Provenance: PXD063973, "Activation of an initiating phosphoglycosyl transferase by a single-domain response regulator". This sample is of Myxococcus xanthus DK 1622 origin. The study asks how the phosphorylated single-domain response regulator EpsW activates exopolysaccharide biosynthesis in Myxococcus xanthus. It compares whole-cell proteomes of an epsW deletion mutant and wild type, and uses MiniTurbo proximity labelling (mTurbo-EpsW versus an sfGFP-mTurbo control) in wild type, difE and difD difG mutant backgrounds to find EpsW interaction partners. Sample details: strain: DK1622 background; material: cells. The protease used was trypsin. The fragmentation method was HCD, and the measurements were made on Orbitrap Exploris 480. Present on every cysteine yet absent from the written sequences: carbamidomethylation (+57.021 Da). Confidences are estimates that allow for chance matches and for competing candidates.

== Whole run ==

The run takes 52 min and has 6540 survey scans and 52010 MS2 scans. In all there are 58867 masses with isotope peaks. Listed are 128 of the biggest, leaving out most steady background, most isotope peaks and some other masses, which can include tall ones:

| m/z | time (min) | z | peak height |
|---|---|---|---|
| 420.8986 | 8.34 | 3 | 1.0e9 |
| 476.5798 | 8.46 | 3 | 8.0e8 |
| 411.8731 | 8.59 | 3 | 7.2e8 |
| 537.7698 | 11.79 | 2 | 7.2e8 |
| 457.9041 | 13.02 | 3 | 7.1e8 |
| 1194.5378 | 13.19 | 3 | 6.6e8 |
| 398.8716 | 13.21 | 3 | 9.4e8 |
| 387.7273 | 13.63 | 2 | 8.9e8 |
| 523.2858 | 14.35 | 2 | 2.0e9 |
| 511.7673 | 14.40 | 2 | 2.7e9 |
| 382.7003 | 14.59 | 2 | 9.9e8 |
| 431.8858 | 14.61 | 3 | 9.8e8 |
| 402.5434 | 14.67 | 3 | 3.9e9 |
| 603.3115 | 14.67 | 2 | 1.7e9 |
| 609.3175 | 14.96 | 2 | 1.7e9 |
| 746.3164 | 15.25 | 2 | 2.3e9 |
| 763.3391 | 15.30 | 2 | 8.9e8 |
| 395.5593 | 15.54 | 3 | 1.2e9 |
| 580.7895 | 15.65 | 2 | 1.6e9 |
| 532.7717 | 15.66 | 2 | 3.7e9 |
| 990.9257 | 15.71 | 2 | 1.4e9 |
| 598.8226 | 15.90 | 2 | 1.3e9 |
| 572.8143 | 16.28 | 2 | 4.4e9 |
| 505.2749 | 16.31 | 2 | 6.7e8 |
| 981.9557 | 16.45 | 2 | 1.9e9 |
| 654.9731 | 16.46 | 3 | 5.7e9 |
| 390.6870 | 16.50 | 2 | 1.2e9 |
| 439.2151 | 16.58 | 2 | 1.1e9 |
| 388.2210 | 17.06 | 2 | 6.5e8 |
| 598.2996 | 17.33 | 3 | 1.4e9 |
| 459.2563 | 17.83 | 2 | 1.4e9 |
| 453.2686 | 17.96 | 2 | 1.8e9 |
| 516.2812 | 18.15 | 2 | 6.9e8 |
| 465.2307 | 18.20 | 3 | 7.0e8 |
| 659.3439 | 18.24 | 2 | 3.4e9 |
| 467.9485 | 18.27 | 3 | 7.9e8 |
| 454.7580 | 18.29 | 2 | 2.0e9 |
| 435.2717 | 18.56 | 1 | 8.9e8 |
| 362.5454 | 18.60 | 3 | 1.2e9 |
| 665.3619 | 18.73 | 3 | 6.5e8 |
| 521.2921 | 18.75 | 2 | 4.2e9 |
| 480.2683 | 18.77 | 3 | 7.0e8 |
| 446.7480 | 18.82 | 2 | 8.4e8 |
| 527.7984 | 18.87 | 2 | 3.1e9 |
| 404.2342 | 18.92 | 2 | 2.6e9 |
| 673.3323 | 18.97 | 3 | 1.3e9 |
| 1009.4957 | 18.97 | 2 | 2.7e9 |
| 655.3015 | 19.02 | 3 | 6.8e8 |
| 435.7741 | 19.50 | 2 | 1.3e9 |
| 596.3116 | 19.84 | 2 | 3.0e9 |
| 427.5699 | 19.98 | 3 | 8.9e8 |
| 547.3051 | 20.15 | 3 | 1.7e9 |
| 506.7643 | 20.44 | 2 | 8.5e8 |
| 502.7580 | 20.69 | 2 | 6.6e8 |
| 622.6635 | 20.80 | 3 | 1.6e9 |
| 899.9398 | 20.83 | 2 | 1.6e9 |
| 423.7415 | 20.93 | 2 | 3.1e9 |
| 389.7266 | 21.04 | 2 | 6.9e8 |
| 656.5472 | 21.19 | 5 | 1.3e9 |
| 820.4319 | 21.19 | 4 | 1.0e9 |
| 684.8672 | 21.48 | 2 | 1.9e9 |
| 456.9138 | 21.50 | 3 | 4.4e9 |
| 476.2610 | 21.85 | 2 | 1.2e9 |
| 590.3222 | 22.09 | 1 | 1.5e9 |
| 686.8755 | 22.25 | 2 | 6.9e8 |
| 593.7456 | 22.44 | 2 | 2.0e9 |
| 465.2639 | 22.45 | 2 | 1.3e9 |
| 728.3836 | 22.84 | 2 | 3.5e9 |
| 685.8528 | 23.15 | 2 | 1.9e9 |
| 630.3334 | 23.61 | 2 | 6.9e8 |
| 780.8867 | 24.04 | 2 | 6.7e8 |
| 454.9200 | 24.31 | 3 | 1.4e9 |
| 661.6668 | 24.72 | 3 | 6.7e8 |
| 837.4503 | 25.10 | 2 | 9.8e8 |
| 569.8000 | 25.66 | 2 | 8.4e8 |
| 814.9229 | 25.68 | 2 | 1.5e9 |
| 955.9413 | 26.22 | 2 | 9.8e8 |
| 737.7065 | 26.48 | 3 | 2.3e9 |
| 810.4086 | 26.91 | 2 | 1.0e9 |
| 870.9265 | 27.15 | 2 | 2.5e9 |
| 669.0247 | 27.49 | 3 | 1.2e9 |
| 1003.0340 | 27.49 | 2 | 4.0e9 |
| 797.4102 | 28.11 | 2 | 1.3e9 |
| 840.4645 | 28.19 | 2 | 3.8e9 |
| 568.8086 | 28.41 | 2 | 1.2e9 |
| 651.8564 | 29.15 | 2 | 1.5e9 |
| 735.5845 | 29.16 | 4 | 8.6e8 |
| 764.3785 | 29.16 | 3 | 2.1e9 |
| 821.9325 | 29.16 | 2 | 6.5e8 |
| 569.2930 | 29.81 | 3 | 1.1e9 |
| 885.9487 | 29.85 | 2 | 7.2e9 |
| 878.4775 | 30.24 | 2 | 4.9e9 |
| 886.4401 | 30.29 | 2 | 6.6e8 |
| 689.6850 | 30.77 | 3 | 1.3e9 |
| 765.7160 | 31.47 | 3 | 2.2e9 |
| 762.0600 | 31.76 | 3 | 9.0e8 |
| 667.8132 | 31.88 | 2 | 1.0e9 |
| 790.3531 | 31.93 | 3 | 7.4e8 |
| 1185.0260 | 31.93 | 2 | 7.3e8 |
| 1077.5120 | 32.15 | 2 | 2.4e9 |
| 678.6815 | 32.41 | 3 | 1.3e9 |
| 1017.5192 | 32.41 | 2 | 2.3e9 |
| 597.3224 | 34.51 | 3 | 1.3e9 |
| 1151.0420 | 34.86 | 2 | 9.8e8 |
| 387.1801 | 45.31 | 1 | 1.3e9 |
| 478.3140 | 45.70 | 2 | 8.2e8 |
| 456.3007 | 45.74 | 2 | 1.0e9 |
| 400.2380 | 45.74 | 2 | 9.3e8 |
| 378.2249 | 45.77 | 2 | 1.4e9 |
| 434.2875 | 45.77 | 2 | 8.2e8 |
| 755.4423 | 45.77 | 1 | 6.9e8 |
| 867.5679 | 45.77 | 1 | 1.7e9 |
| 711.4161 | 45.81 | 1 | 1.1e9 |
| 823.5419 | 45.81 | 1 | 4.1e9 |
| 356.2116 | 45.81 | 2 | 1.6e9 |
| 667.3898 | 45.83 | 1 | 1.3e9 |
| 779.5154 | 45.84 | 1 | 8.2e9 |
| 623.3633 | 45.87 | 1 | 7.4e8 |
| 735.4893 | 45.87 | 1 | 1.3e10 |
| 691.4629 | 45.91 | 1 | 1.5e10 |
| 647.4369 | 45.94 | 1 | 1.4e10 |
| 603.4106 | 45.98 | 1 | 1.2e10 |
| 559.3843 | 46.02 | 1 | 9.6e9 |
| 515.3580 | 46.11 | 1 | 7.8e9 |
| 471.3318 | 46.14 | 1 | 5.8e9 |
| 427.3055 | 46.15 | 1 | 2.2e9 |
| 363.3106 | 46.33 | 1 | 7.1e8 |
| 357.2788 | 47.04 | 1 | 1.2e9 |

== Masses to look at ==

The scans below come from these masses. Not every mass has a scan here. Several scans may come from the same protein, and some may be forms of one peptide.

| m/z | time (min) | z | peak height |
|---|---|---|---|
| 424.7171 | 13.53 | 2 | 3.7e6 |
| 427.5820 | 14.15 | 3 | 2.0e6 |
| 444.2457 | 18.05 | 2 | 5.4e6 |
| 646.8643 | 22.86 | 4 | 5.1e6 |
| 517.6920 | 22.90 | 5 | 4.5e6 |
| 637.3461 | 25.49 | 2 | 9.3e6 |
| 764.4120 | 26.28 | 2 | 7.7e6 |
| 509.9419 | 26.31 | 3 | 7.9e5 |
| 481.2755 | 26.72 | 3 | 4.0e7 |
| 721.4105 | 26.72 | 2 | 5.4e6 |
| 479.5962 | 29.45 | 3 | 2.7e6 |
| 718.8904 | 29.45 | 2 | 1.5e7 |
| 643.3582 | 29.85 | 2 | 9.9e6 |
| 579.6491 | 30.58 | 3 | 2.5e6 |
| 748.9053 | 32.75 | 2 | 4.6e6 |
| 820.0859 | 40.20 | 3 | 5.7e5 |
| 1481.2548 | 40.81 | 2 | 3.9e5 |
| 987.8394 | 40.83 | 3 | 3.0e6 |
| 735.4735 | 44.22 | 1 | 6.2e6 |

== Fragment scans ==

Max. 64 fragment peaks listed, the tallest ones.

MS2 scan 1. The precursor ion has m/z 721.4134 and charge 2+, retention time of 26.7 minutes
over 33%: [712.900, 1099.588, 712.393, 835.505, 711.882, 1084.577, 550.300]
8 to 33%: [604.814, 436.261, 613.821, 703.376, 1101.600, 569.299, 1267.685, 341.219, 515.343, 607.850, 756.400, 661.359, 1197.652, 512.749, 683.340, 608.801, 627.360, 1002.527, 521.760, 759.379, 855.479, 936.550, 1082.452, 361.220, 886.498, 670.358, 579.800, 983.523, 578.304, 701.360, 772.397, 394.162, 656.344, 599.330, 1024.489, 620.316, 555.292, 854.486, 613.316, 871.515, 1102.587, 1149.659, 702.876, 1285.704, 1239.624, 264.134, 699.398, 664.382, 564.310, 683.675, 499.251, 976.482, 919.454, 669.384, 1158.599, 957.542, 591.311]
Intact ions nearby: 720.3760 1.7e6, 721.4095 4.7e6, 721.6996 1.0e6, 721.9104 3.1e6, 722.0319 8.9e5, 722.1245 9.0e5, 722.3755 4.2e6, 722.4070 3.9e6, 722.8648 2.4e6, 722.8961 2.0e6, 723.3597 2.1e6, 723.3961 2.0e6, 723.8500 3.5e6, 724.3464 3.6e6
Likeliest peptide: NLLTENIEALRR, probability 90%
From: ATP-dependent zinc metalloprotease FtsH (ftsH, Q1D491)
Explained peaks: 515.343 y4, 871.515 y7, 436.261 y7 2+, 1101.600 y9, 607.850 y10 2+, 664.382 y11 2+, 341.219 b3, 1267.685 b11, 627.360 y5-NH3, 854.486 y7-NH3, 983.523 y8-NH3, 1084.577 y9-NH3, 1197.652 y10-NH3, 599.330 y10-NH3 2+, 712.393 precursor-H2O 2+, 712.900 precursor-NH3 2+

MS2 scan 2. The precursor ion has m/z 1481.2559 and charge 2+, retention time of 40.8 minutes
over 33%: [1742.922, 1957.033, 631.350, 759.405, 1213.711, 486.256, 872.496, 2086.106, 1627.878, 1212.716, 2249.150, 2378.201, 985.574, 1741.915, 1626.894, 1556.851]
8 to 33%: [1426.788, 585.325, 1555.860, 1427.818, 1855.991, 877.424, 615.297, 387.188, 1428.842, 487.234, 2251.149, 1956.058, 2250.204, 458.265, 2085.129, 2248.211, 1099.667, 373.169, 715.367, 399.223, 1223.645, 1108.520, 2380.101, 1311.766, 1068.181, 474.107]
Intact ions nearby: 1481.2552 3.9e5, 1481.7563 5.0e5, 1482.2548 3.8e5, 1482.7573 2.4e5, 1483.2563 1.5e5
Likeliest peptide: VSDALVEYETLDAEDVNILLQGGQLTR, probability 99%
From: ATP-dependent zinc metalloprotease FtsH (ftsH, Q1D491)
Explained peaks: 631.350 y6, 759.405 y7, 872.496 y8, 985.574 y9, 1212.716 y11, 1311.766 y12, 1426.788 y13, 1555.860 y14, 1626.894 y15, 1741.915 y16, 1956.058 y18, 373.169 b4, 486.256 b5, 585.325 b6, 877.424 b8, 458.265 a5, 387.188 int SDAL, 399.223 int DALV, 1213.711 y11 M+1, 1556.851 y14 M+1

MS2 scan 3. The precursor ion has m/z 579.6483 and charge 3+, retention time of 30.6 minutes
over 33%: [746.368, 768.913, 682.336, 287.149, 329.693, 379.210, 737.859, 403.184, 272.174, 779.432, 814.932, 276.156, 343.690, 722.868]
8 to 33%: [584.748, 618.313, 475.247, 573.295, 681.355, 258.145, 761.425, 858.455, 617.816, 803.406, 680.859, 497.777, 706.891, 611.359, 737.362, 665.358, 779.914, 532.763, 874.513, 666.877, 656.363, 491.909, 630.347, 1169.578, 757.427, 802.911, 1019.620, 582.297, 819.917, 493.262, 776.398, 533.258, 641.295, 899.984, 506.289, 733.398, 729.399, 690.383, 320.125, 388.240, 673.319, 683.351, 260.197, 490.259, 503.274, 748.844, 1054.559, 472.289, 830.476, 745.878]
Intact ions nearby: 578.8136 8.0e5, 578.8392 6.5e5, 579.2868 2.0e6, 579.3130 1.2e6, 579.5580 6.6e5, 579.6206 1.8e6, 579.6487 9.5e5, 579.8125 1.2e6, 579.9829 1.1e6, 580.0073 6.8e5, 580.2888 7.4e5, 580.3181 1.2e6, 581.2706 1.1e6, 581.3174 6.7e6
Likeliest peptide: TVADEPLHLAAFPLSR, probability 99%
From: Uncharacterized protein (MXAN_0377, Q1DFC2)
Explained peaks: 472.289 y4, 690.383 y6, 761.425 y7, 874.513 y8, 506.289 y9 2+, 611.359 y11 2+, 733.398 y13 2+, 768.913 y14 2+, 497.777 y9-NH3 2+, 666.877 y12-H2O 2+, 729.399 b14-H2O 2+

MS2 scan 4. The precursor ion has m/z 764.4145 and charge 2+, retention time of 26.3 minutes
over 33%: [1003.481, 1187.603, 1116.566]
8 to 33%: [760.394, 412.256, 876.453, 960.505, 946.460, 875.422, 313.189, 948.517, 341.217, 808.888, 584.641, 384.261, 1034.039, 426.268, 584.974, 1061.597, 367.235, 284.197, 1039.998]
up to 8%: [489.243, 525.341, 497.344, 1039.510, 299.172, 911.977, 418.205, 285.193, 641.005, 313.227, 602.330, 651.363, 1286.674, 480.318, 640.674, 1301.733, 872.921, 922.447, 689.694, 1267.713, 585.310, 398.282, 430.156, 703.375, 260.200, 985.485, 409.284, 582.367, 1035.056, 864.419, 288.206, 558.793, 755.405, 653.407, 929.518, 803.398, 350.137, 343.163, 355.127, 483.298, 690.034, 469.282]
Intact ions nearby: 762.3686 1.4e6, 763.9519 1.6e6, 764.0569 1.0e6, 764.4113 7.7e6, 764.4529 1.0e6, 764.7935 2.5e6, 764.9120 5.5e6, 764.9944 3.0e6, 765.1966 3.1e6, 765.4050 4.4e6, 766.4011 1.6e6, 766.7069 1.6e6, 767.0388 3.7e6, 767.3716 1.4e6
Likeliest peptide: GALVALGADGTLAGDAR, probability 90%
From: Uncharacterized protein (MXAN_0377, Q1DFC2)
Explained peaks: 418.205 y4, 489.243 y5, 602.330 y6, 703.375 y7, 760.394 y8, 875.422 y9, 946.460 y10, 1003.481 y11, 1116.566 y12, 558.793 y12 2+, 1187.603 y13, 1286.674 y14, 341.217 b4, 412.256 b5, 525.341 b6, 582.367 b7, 384.261 a5, 497.344 a6, 755.405 precursor-H2O 2+, 284.197 int ALV, 313.189 int ALGA

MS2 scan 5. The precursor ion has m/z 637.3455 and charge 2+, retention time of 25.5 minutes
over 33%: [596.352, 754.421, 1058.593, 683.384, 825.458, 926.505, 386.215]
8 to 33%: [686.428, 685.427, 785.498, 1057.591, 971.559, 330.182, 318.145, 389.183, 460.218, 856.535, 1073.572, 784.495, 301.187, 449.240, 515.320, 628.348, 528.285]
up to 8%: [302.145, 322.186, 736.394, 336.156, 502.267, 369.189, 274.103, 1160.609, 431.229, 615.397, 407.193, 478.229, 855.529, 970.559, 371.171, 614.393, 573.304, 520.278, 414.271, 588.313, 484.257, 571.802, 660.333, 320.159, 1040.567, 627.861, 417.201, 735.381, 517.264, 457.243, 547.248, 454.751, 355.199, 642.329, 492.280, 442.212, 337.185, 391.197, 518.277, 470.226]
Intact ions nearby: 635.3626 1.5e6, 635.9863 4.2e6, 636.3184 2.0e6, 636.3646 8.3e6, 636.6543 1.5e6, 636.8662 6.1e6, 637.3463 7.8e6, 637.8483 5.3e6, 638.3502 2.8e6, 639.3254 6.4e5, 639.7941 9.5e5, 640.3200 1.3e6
Likeliest peptide: LSFTAASPLPGGR, probability 99%
From: Uncharacterized protein (MXAN_0377, Q1DFC2)
Explained peaks: 386.215 y4, 596.352 y6, 683.384 y7, 754.421 y8, 825.458 y9, 926.505 y10, 1073.572 y11, 1160.609 y12, 449.240 b4, 520.278 b5, 369.189 y4-NH3, 454.751 y10-H2O 2+, 528.285 y11-H2O 2+, 571.802 y12-H2O 2+, 330.182 b3-H2O, 431.229 b4-H2O, 502.267 b5-H2O, 573.304 b6-H2O, 660.333 b7-H2O, 492.280 a5, 628.348 precursor-H2O 2+, 318.145 int SFT-H2O, 320.159 int FTA, 336.156 int SFT, 391.197 int FTAA, 407.193 int SFTA
Looks chimeric with: TLSDAVAVTLGPK [z=2] - 301.187 y3, 414.271 y4, 417.201 b4, 515.320 y5, 685.427 y7, 784.495 y8, 855.529 y9, 970.559 y10, 1057.591 y11

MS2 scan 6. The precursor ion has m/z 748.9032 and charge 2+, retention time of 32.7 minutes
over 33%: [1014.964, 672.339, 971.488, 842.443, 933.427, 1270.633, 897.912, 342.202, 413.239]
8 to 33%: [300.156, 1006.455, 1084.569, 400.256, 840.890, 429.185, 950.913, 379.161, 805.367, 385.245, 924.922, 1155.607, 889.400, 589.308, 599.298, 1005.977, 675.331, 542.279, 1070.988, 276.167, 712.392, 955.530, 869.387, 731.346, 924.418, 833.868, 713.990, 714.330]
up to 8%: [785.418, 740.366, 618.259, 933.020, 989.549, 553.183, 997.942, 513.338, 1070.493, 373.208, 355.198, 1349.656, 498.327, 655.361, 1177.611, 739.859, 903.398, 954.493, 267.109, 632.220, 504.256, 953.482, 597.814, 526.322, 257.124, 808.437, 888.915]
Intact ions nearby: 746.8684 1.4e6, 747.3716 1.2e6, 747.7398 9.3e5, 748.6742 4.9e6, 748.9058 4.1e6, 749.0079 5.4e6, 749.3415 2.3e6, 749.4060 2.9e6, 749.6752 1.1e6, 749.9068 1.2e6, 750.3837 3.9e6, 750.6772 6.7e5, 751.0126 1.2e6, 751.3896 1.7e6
Likeliest peptide: ILDALEGLPAMEPK, probability 99%
From: ATP-dependent zinc metalloprotease FtsH (ftsH, Q1D491)
Explained peaks: 373.208 y3, 672.339 y6, 785.418 y7, 842.443 y8, 971.488 y9, 1084.569 y10, 1155.607 y11, 1270.633 y12, 342.202 b3, 413.239 b4, 526.322 b5, 655.361 b6, 712.392 b7, 355.198 y3-H2O, 953.482 y9-H2O, 385.245 a4, 498.327 a5, 300.156 int LDA, 954.493 y9-H2O M+1

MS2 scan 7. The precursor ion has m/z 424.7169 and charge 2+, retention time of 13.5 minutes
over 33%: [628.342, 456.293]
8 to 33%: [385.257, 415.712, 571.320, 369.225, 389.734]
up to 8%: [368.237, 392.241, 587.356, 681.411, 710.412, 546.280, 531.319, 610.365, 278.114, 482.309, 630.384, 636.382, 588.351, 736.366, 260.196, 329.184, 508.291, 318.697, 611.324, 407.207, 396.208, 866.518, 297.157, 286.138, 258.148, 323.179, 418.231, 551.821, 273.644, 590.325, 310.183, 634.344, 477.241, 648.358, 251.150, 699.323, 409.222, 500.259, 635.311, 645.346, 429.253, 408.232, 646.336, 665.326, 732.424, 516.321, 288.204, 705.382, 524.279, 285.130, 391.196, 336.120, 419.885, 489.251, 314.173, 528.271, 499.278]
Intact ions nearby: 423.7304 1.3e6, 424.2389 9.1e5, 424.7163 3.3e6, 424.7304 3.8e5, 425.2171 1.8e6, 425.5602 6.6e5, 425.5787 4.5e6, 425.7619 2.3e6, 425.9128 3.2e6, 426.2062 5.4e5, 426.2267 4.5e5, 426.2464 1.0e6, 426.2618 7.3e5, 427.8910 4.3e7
Likeliest peptide: GYGDAPIR, probability 99%
From: YdhG-like domain-containing protein (MXAN_1684, Q1DBN7)
Explained peaks: 288.204 y2, 385.257 y3, 456.293 y4, 571.320 y5, 628.342 y6, 396.208 y7 2+, 278.114 b3, 415.712 precursor-H2O 2+, 336.120 int YGD
Looks chimeric with: TAHVHVVLAEAK [z=3] - 409.222 b4, 418.231 y4, 546.280 b5, 630.384 y6, 645.346 b6

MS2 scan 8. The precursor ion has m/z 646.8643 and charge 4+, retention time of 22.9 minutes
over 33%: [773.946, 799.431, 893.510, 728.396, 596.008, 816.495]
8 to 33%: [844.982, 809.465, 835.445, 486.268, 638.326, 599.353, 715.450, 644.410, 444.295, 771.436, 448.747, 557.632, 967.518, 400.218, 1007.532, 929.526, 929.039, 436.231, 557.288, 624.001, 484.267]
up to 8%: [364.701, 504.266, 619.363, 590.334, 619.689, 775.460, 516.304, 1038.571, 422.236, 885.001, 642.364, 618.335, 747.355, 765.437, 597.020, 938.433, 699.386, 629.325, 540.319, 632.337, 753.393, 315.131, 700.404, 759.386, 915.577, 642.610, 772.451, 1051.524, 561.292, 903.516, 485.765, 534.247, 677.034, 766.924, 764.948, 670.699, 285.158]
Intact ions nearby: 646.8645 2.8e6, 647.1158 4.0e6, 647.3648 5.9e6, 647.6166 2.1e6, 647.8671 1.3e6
Likeliest peptide: RTLDLEAPAAPGRPSHVTASIGLVR, probability 99%
From: Uncharacterized protein (MXAN_0377, Q1DFC2)
Explained peaks: 444.295 y4, 644.410 y6, 715.450 y7, 816.495 y8, 915.577 y9, 773.946 y15 2+, 516.304 y15 3+, 809.465 y16 2+, 844.982 y17 2+, 893.510 y18 2+, 596.008 y18 3+, 929.039 y19 2+, 619.689 y19 3+, 700.404 y21 3+, 486.268 b4, 599.353 b5, 728.396 b6, 364.701 b6 2+, 799.431 b7, 400.218 b7 2+, 448.747 b8 2+, 967.518 b9, 484.267 b9 2+, 1038.571 b10, 766.924 b15 2+, 835.445 b16 2+, 624.001 b18 3+, 764.948 y15-H2O 2+, 765.437 y15-NH3 2+, 885.001 y18-NH3 2+, 771.436 a7, 642.364 precursor-H2O 4+, 642.610 precursor-NH3 4+

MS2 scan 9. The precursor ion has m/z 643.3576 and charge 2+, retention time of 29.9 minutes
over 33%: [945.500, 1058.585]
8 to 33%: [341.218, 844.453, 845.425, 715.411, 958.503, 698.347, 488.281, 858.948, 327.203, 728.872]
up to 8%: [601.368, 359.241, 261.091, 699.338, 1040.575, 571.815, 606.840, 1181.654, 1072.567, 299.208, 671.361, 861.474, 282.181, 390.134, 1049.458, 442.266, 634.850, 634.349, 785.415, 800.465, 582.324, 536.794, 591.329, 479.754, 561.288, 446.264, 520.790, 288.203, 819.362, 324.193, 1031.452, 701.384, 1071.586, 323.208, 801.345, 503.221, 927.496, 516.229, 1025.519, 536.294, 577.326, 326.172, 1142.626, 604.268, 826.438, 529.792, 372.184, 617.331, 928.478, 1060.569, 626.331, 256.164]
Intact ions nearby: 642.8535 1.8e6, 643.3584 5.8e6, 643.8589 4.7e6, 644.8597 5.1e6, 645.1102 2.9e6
Relative to scan 1, the neutral mass is about 156.11 Da lighter. Shared peaks include scan 1's b3. Shifted by that mass, divided by the ion's charge: scan 1's y7 to 715.411 (y6 here), y9 to 945.500 (y8 here), y10 2+ to 529.792 (y9 2+ here).
Likeliest peptide: NLLTENIEALR, probability 99%
From: ATP-dependent zinc metalloprotease FtsH (ftsH, Q1D491)
Explained peaks: 288.203 y2, 359.241 y3, 488.281 y4, 601.368 y5, 715.411 y6, 844.453 y7, 945.500 y8, 1058.585 y9, 529.792 y9 2+, 341.218 b3, 442.266 b4, 826.438 y7-H2O, 928.478 y8-NH3, 1040.575 y9-H2O, 520.790 y9-H2O 2+, 323.208 b3-H2O, 324.193 b3-NH3, 634.349 precursor-H2O 2+, 634.850 precursor-NH3 2+

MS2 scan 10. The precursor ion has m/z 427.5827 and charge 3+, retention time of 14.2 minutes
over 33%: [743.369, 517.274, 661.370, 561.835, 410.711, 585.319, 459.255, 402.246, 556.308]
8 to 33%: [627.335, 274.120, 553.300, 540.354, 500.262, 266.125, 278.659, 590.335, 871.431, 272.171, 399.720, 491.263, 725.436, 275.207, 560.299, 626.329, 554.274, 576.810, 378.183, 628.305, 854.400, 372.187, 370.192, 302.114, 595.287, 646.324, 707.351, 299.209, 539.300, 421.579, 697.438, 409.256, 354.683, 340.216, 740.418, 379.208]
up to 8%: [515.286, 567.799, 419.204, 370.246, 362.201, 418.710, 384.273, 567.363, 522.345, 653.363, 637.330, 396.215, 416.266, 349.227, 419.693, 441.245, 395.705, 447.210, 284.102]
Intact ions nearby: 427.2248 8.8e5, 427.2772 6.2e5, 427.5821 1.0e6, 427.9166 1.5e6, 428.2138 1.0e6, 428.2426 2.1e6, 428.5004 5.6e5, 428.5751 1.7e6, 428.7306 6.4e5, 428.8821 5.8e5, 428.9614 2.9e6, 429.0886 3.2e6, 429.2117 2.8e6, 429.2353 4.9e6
Likeliest peptide: GTSLRPIPPGASK, probability 90%
From: YdhG-like domain-containing protein (MXAN_1684, Q1DBN7)
Explained peaks: 362.201 y4, 459.255 y5, 556.308 y6, 278.659 y6 2+, 561.835 y11 2+, 515.286 b5, 725.436 b7, 441.245 y5-H2O, 697.438 a7, 421.579 precursor-H2O 3+

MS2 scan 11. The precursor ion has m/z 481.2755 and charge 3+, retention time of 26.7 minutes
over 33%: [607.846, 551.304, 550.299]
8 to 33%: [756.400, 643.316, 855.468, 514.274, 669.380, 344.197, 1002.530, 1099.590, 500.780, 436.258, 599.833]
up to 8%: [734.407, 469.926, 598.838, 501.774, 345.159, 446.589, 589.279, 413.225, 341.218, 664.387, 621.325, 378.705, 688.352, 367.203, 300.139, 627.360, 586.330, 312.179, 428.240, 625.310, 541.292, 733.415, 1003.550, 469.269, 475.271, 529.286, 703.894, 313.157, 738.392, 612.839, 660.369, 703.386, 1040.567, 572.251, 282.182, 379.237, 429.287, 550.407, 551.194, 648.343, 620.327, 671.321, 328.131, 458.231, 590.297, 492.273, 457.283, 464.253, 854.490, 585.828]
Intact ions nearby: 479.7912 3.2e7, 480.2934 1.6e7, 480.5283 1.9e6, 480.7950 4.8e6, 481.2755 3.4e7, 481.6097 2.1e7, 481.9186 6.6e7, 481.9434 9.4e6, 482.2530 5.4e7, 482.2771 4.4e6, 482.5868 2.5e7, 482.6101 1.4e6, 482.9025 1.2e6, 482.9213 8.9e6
Same neutral mass as scan 1, in a different charge state and at about the same time. Shared peaks include scan 1's b3, y7 2+, y10 2+ and y11 2+.
Likeliest peptide: NLLTENIEALRR, probability 99%
From: ATP-dependent zinc metalloprotease FtsH (ftsH, Q1D491)
Explained peaks: 379.237 y6 2+, 436.258 y7 2+, 500.780 y8 2+, 551.304 y9 2+, 607.846 y10 2+, 664.387 y11 2+, 341.218 b3, 627.360 y5-NH3, 854.490 y7-NH3, 598.838 y10-H2O 2+, 475.271 precursor-H2O 3+
Looks chimeric with: MNVPFVIETTHR [z=3] - 312.179 y2, 345.159 b3, 413.225 y3, 514.274 y4, 589.279 b5, 643.316 y5, 688.352 b6, 756.400 y6, 855.468 y7, 1002.530 y8, 1099.590 y9

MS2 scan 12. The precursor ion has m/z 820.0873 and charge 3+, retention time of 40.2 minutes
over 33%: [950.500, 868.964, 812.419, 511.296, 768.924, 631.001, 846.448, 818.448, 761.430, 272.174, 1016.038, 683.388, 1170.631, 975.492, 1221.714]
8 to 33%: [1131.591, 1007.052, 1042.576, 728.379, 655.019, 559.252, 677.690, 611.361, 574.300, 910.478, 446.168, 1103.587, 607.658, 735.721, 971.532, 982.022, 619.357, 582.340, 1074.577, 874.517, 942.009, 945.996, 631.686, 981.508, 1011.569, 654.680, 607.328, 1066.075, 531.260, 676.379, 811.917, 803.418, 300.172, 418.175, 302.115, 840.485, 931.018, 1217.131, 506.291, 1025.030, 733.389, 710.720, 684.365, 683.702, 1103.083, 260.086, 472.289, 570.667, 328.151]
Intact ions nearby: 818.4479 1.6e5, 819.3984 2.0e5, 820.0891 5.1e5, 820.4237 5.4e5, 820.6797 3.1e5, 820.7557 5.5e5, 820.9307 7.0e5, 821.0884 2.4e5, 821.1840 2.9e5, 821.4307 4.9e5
Against scan 3, this peptide measures about 721.32 Da heavier. The peaks in common include that scan's y4, y7, y8, y9 2+, y11 2+, y13 2+ and y14 2+.
Likeliest peptide: SGDWLYTVADEPLHLAAFPLSR, probability 99%
From: Uncharacterized protein (MXAN_0377, Q1DFC2)
Explained peaks: 472.289 y4, 619.357 y5, 761.430 y7, 874.517 y8, 1011.569 y9, 506.291 y9 2+, 1221.714 y11, 611.361 y11 2+, 733.389 y13 2+, 768.924 y14 2+, 818.448 y15 2+, 868.964 y16 2+, 950.500 y17 2+, 1007.052 y18 2+, 260.086 b3, 446.168 b4, 559.252 b5, 418.175 a4, 531.260 a5
Looks chimeric with: RGQGPETTIVHHAAPAPVAASVGVEYTAPAAPR [z=4] - 272.174 y2, 511.296 y5, 582.340 y6, 683.388 y7, 846.448 y8, 975.492 y9

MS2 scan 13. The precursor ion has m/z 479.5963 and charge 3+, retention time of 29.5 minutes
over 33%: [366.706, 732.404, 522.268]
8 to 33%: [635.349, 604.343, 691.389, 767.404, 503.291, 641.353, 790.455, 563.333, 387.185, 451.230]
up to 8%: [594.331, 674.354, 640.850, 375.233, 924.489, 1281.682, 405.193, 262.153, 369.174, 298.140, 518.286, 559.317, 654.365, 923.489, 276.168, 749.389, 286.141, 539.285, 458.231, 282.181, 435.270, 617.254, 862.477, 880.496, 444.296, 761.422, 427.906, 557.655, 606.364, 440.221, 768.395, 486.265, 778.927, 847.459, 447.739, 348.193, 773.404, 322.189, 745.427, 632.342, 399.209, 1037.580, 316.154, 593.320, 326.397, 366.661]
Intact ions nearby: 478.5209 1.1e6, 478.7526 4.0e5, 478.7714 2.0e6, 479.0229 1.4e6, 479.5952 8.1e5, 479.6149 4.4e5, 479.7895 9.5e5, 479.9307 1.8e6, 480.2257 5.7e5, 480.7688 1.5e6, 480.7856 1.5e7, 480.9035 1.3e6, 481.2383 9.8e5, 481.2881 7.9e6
Likeliest peptide: AVDVTALYTQISR, probability 80%; alternatively AVDVTALYTQLSR, probability 15%
These differ only by I and L, which have the same mass.
From: Uncharacterized protein (MXAN_0377, Q1DFC2)
Explained peaks (first sequence): 262.153 y2, 375.233 y3, 503.291 y4, 604.343 y5, 767.404 y6, 880.496 y7, 286.141 b3, 486.265 b5, 749.389 y6-H2O, 862.477 y7-H2O, 518.286 y9-NH3 2+, 674.354 y12-H2O 2+, 539.285 b6-H2O

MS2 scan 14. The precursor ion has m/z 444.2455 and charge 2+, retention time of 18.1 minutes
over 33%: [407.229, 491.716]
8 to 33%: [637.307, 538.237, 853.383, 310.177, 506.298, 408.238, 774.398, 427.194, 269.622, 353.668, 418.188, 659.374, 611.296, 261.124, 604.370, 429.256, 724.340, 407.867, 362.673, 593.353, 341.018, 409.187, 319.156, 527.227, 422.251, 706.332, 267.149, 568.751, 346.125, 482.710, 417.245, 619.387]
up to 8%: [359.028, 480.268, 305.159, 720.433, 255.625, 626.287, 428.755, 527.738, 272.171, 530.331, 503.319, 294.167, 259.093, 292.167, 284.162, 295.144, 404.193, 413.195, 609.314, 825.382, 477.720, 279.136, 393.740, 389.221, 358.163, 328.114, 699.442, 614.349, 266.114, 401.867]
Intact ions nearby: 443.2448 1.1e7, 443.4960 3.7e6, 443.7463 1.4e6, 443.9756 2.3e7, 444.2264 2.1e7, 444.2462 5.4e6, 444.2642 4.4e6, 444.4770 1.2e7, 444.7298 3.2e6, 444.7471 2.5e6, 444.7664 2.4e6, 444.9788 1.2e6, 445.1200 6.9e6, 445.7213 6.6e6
Likeliest peptide: LDELIER, probability 90%
From: YdhG-like domain-containing protein (MXAN_1684, Q1DBN7)
Explained peaks: 417.245 y3, 530.331 y4, 659.374 y5, 774.398 y6, 358.163 b3
Looks chimeric with: RHDEVSEEATLVPYK [z=4] - 294.167 b2, 310.177 y2, 407.229 y3, 506.298 y4, 538.237 b4, 619.387 y5, 637.307 b5, 720.433 y6, 724.340 b6, 853.383 b7

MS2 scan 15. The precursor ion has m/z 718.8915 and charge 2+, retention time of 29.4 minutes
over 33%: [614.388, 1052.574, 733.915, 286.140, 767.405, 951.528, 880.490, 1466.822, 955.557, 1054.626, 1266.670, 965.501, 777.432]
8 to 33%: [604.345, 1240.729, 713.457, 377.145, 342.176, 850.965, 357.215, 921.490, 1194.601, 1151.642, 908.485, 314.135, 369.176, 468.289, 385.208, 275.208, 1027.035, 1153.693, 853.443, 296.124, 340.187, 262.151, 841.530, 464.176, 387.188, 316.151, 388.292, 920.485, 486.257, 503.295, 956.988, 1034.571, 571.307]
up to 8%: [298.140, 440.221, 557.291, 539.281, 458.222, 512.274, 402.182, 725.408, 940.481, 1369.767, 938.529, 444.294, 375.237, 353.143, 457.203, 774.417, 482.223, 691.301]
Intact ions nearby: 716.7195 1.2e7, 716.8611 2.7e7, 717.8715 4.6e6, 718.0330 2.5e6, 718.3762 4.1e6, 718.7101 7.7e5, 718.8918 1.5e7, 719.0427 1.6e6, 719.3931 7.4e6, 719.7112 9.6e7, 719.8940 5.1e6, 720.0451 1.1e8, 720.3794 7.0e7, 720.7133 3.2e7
Likeliest peptide: AVDVTALYTQISR, probability 80%; alternatively AVDVTALYTQLSR, probability 15%
These differ only by I and L, which have the same mass.
From: Uncharacterized protein (MXAN_0377, Q1DFC2)
Explained peaks (first sequence): 262.151 y2, 375.237 y3, 503.295 y4, 604.345 y5, 767.405 y6, 880.490 y7, 951.528 y8, 1052.574 y9, 1151.642 y10, 1266.670 y11, 286.140 b3, 385.208 b4, 486.257 b5, 557.291 b6, 1034.571 y9-H2O, 539.281 b6-H2O, 357.215 a4, 298.140 int DVT-H2O, 316.151 int DVT, 387.188 int DVTA
Looks chimeric with: NLNDFSPESVVNQVPELKK [z=3] - 275.208 y2, 342.176 b3, 388.292 y3, 457.203 b4, 614.388 y5, 691.301 b6, 713.457 y6, 955.557 y8, 1054.626 y9, 1153.693 y10, 1240.729 y11, 1369.767 y12, 1466.822 y13

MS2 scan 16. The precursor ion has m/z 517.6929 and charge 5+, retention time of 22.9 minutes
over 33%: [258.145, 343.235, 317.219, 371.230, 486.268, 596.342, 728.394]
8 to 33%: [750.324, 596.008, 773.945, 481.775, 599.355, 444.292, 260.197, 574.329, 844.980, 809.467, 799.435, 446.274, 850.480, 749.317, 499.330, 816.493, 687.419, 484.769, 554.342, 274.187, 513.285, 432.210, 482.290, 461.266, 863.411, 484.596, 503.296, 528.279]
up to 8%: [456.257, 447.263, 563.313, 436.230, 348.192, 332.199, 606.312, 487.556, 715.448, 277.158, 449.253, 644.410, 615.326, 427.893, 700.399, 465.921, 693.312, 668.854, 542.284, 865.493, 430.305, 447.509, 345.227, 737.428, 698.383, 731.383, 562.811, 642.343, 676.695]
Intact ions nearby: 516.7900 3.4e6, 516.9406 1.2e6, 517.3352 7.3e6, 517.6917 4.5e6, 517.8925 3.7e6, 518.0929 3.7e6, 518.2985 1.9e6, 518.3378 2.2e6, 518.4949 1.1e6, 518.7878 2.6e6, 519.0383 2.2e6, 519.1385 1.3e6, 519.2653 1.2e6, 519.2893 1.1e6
The same neutral mass as scan 8, in a different charge state and at about the same time. Recurring here: scan 8's y6, y7, y8, y15 2+, y16 2+, y17 2+, y18 3+ and y21 3+.
Likeliest peptide: RTLDLEAPAAPGRPSHVTASIGLVR, probability 99%
From: Uncharacterized protein (MXAN_0377, Q1DFC2)
Explained peaks: 274.187 y2, 444.292 y4, 644.410 y6, 715.448 y7, 816.493 y8, 773.945 y15 2+, 809.467 y16 2+, 844.980 y17 2+, 596.008 y18 3+, 700.399 y21 3+, 486.268 b4, 599.355 b5, 728.394 b6, 799.435 b7, 676.695 b20 3+, 258.145 int SIG, 371.230 int SIGL, 596.342 y18 3+ M+1

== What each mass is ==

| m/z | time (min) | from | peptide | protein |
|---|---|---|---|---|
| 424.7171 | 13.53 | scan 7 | GYGDAPIR | YdhG-like domain-containing protein (Q1DBN7) |
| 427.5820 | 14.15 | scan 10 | GTSLRPIPPGASK | YdhG-like domain-containing protein (Q1DBN7) |
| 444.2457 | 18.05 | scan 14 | LDELIER | YdhG-like domain-containing protein (Q1DBN7) |
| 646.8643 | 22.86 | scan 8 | RTLDLEAPAAPGRPSHVTASIGLVR | Uncharacterized protein (Q1DFC2) |
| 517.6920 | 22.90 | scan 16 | RTLDLEAPAAPGRPSHVTASIGLVR | Uncharacterized protein (Q1DFC2) |
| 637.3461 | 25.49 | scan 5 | LSFTAASPLPGGR | Uncharacterized protein (Q1DFC2) |
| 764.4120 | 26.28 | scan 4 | GALVALGADGTLAGDAR | Uncharacterized protein (Q1DFC2) |
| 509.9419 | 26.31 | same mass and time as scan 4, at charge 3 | GALVALGADGTLAGDAR | Uncharacterized protein (Q1DFC2) |
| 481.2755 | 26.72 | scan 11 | NLLTENIEALRR | ftsH |
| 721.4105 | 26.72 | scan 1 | NLLTENIEALRR | ftsH |
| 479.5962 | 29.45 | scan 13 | AVDVTALYTQISR (I or L uncertain) | Uncharacterized protein (Q1DFC2) |
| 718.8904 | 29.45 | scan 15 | AVDVTALYTQISR (I or L uncertain) | Uncharacterized protein (Q1DFC2) |
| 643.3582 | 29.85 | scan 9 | NLLTENIEALR | ftsH |
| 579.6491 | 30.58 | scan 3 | TVADEPLHLAAFPLSR | Uncharacterized protein (Q1DFC2) |
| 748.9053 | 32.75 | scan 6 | ILDALEGLPAMEPK | ftsH |
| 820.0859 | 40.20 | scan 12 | SGDWLYTVADEPLHLAAFPLSR | Uncharacterized protein (Q1DFC2) |
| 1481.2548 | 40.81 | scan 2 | VSDALVEYETLDAEDVNILLQGGQLTR | ftsH |
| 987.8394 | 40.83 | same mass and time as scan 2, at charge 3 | VSDALVEYETLDAEDVNILLQGGQLTR | ftsH |
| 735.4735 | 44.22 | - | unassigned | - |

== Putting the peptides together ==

- Scans 1, 2, 6, 9 and 11: 4 peptides of ATP-dependent zinc metalloprotease FtsH (ftsH, Q1D491). These scans cover residues 563-601 and 623-636 of its 638 residues.
- Scans 3, 4, 5, 8, 12, 13, 15 and 16: 6 peptides of Uncharacterized protein (MXAN_0377, Q1DFC2). These scans cover residues 8-54, 113-142 and 212-224 of its 304 residues.
- Scans 7, 10 and 14: 3 peptides of YdhG-like domain-containing protein (MXAN_1684, Q1DBN7). These scans cover residues 77-84, 101-107 and 148-160 of its 195 residues.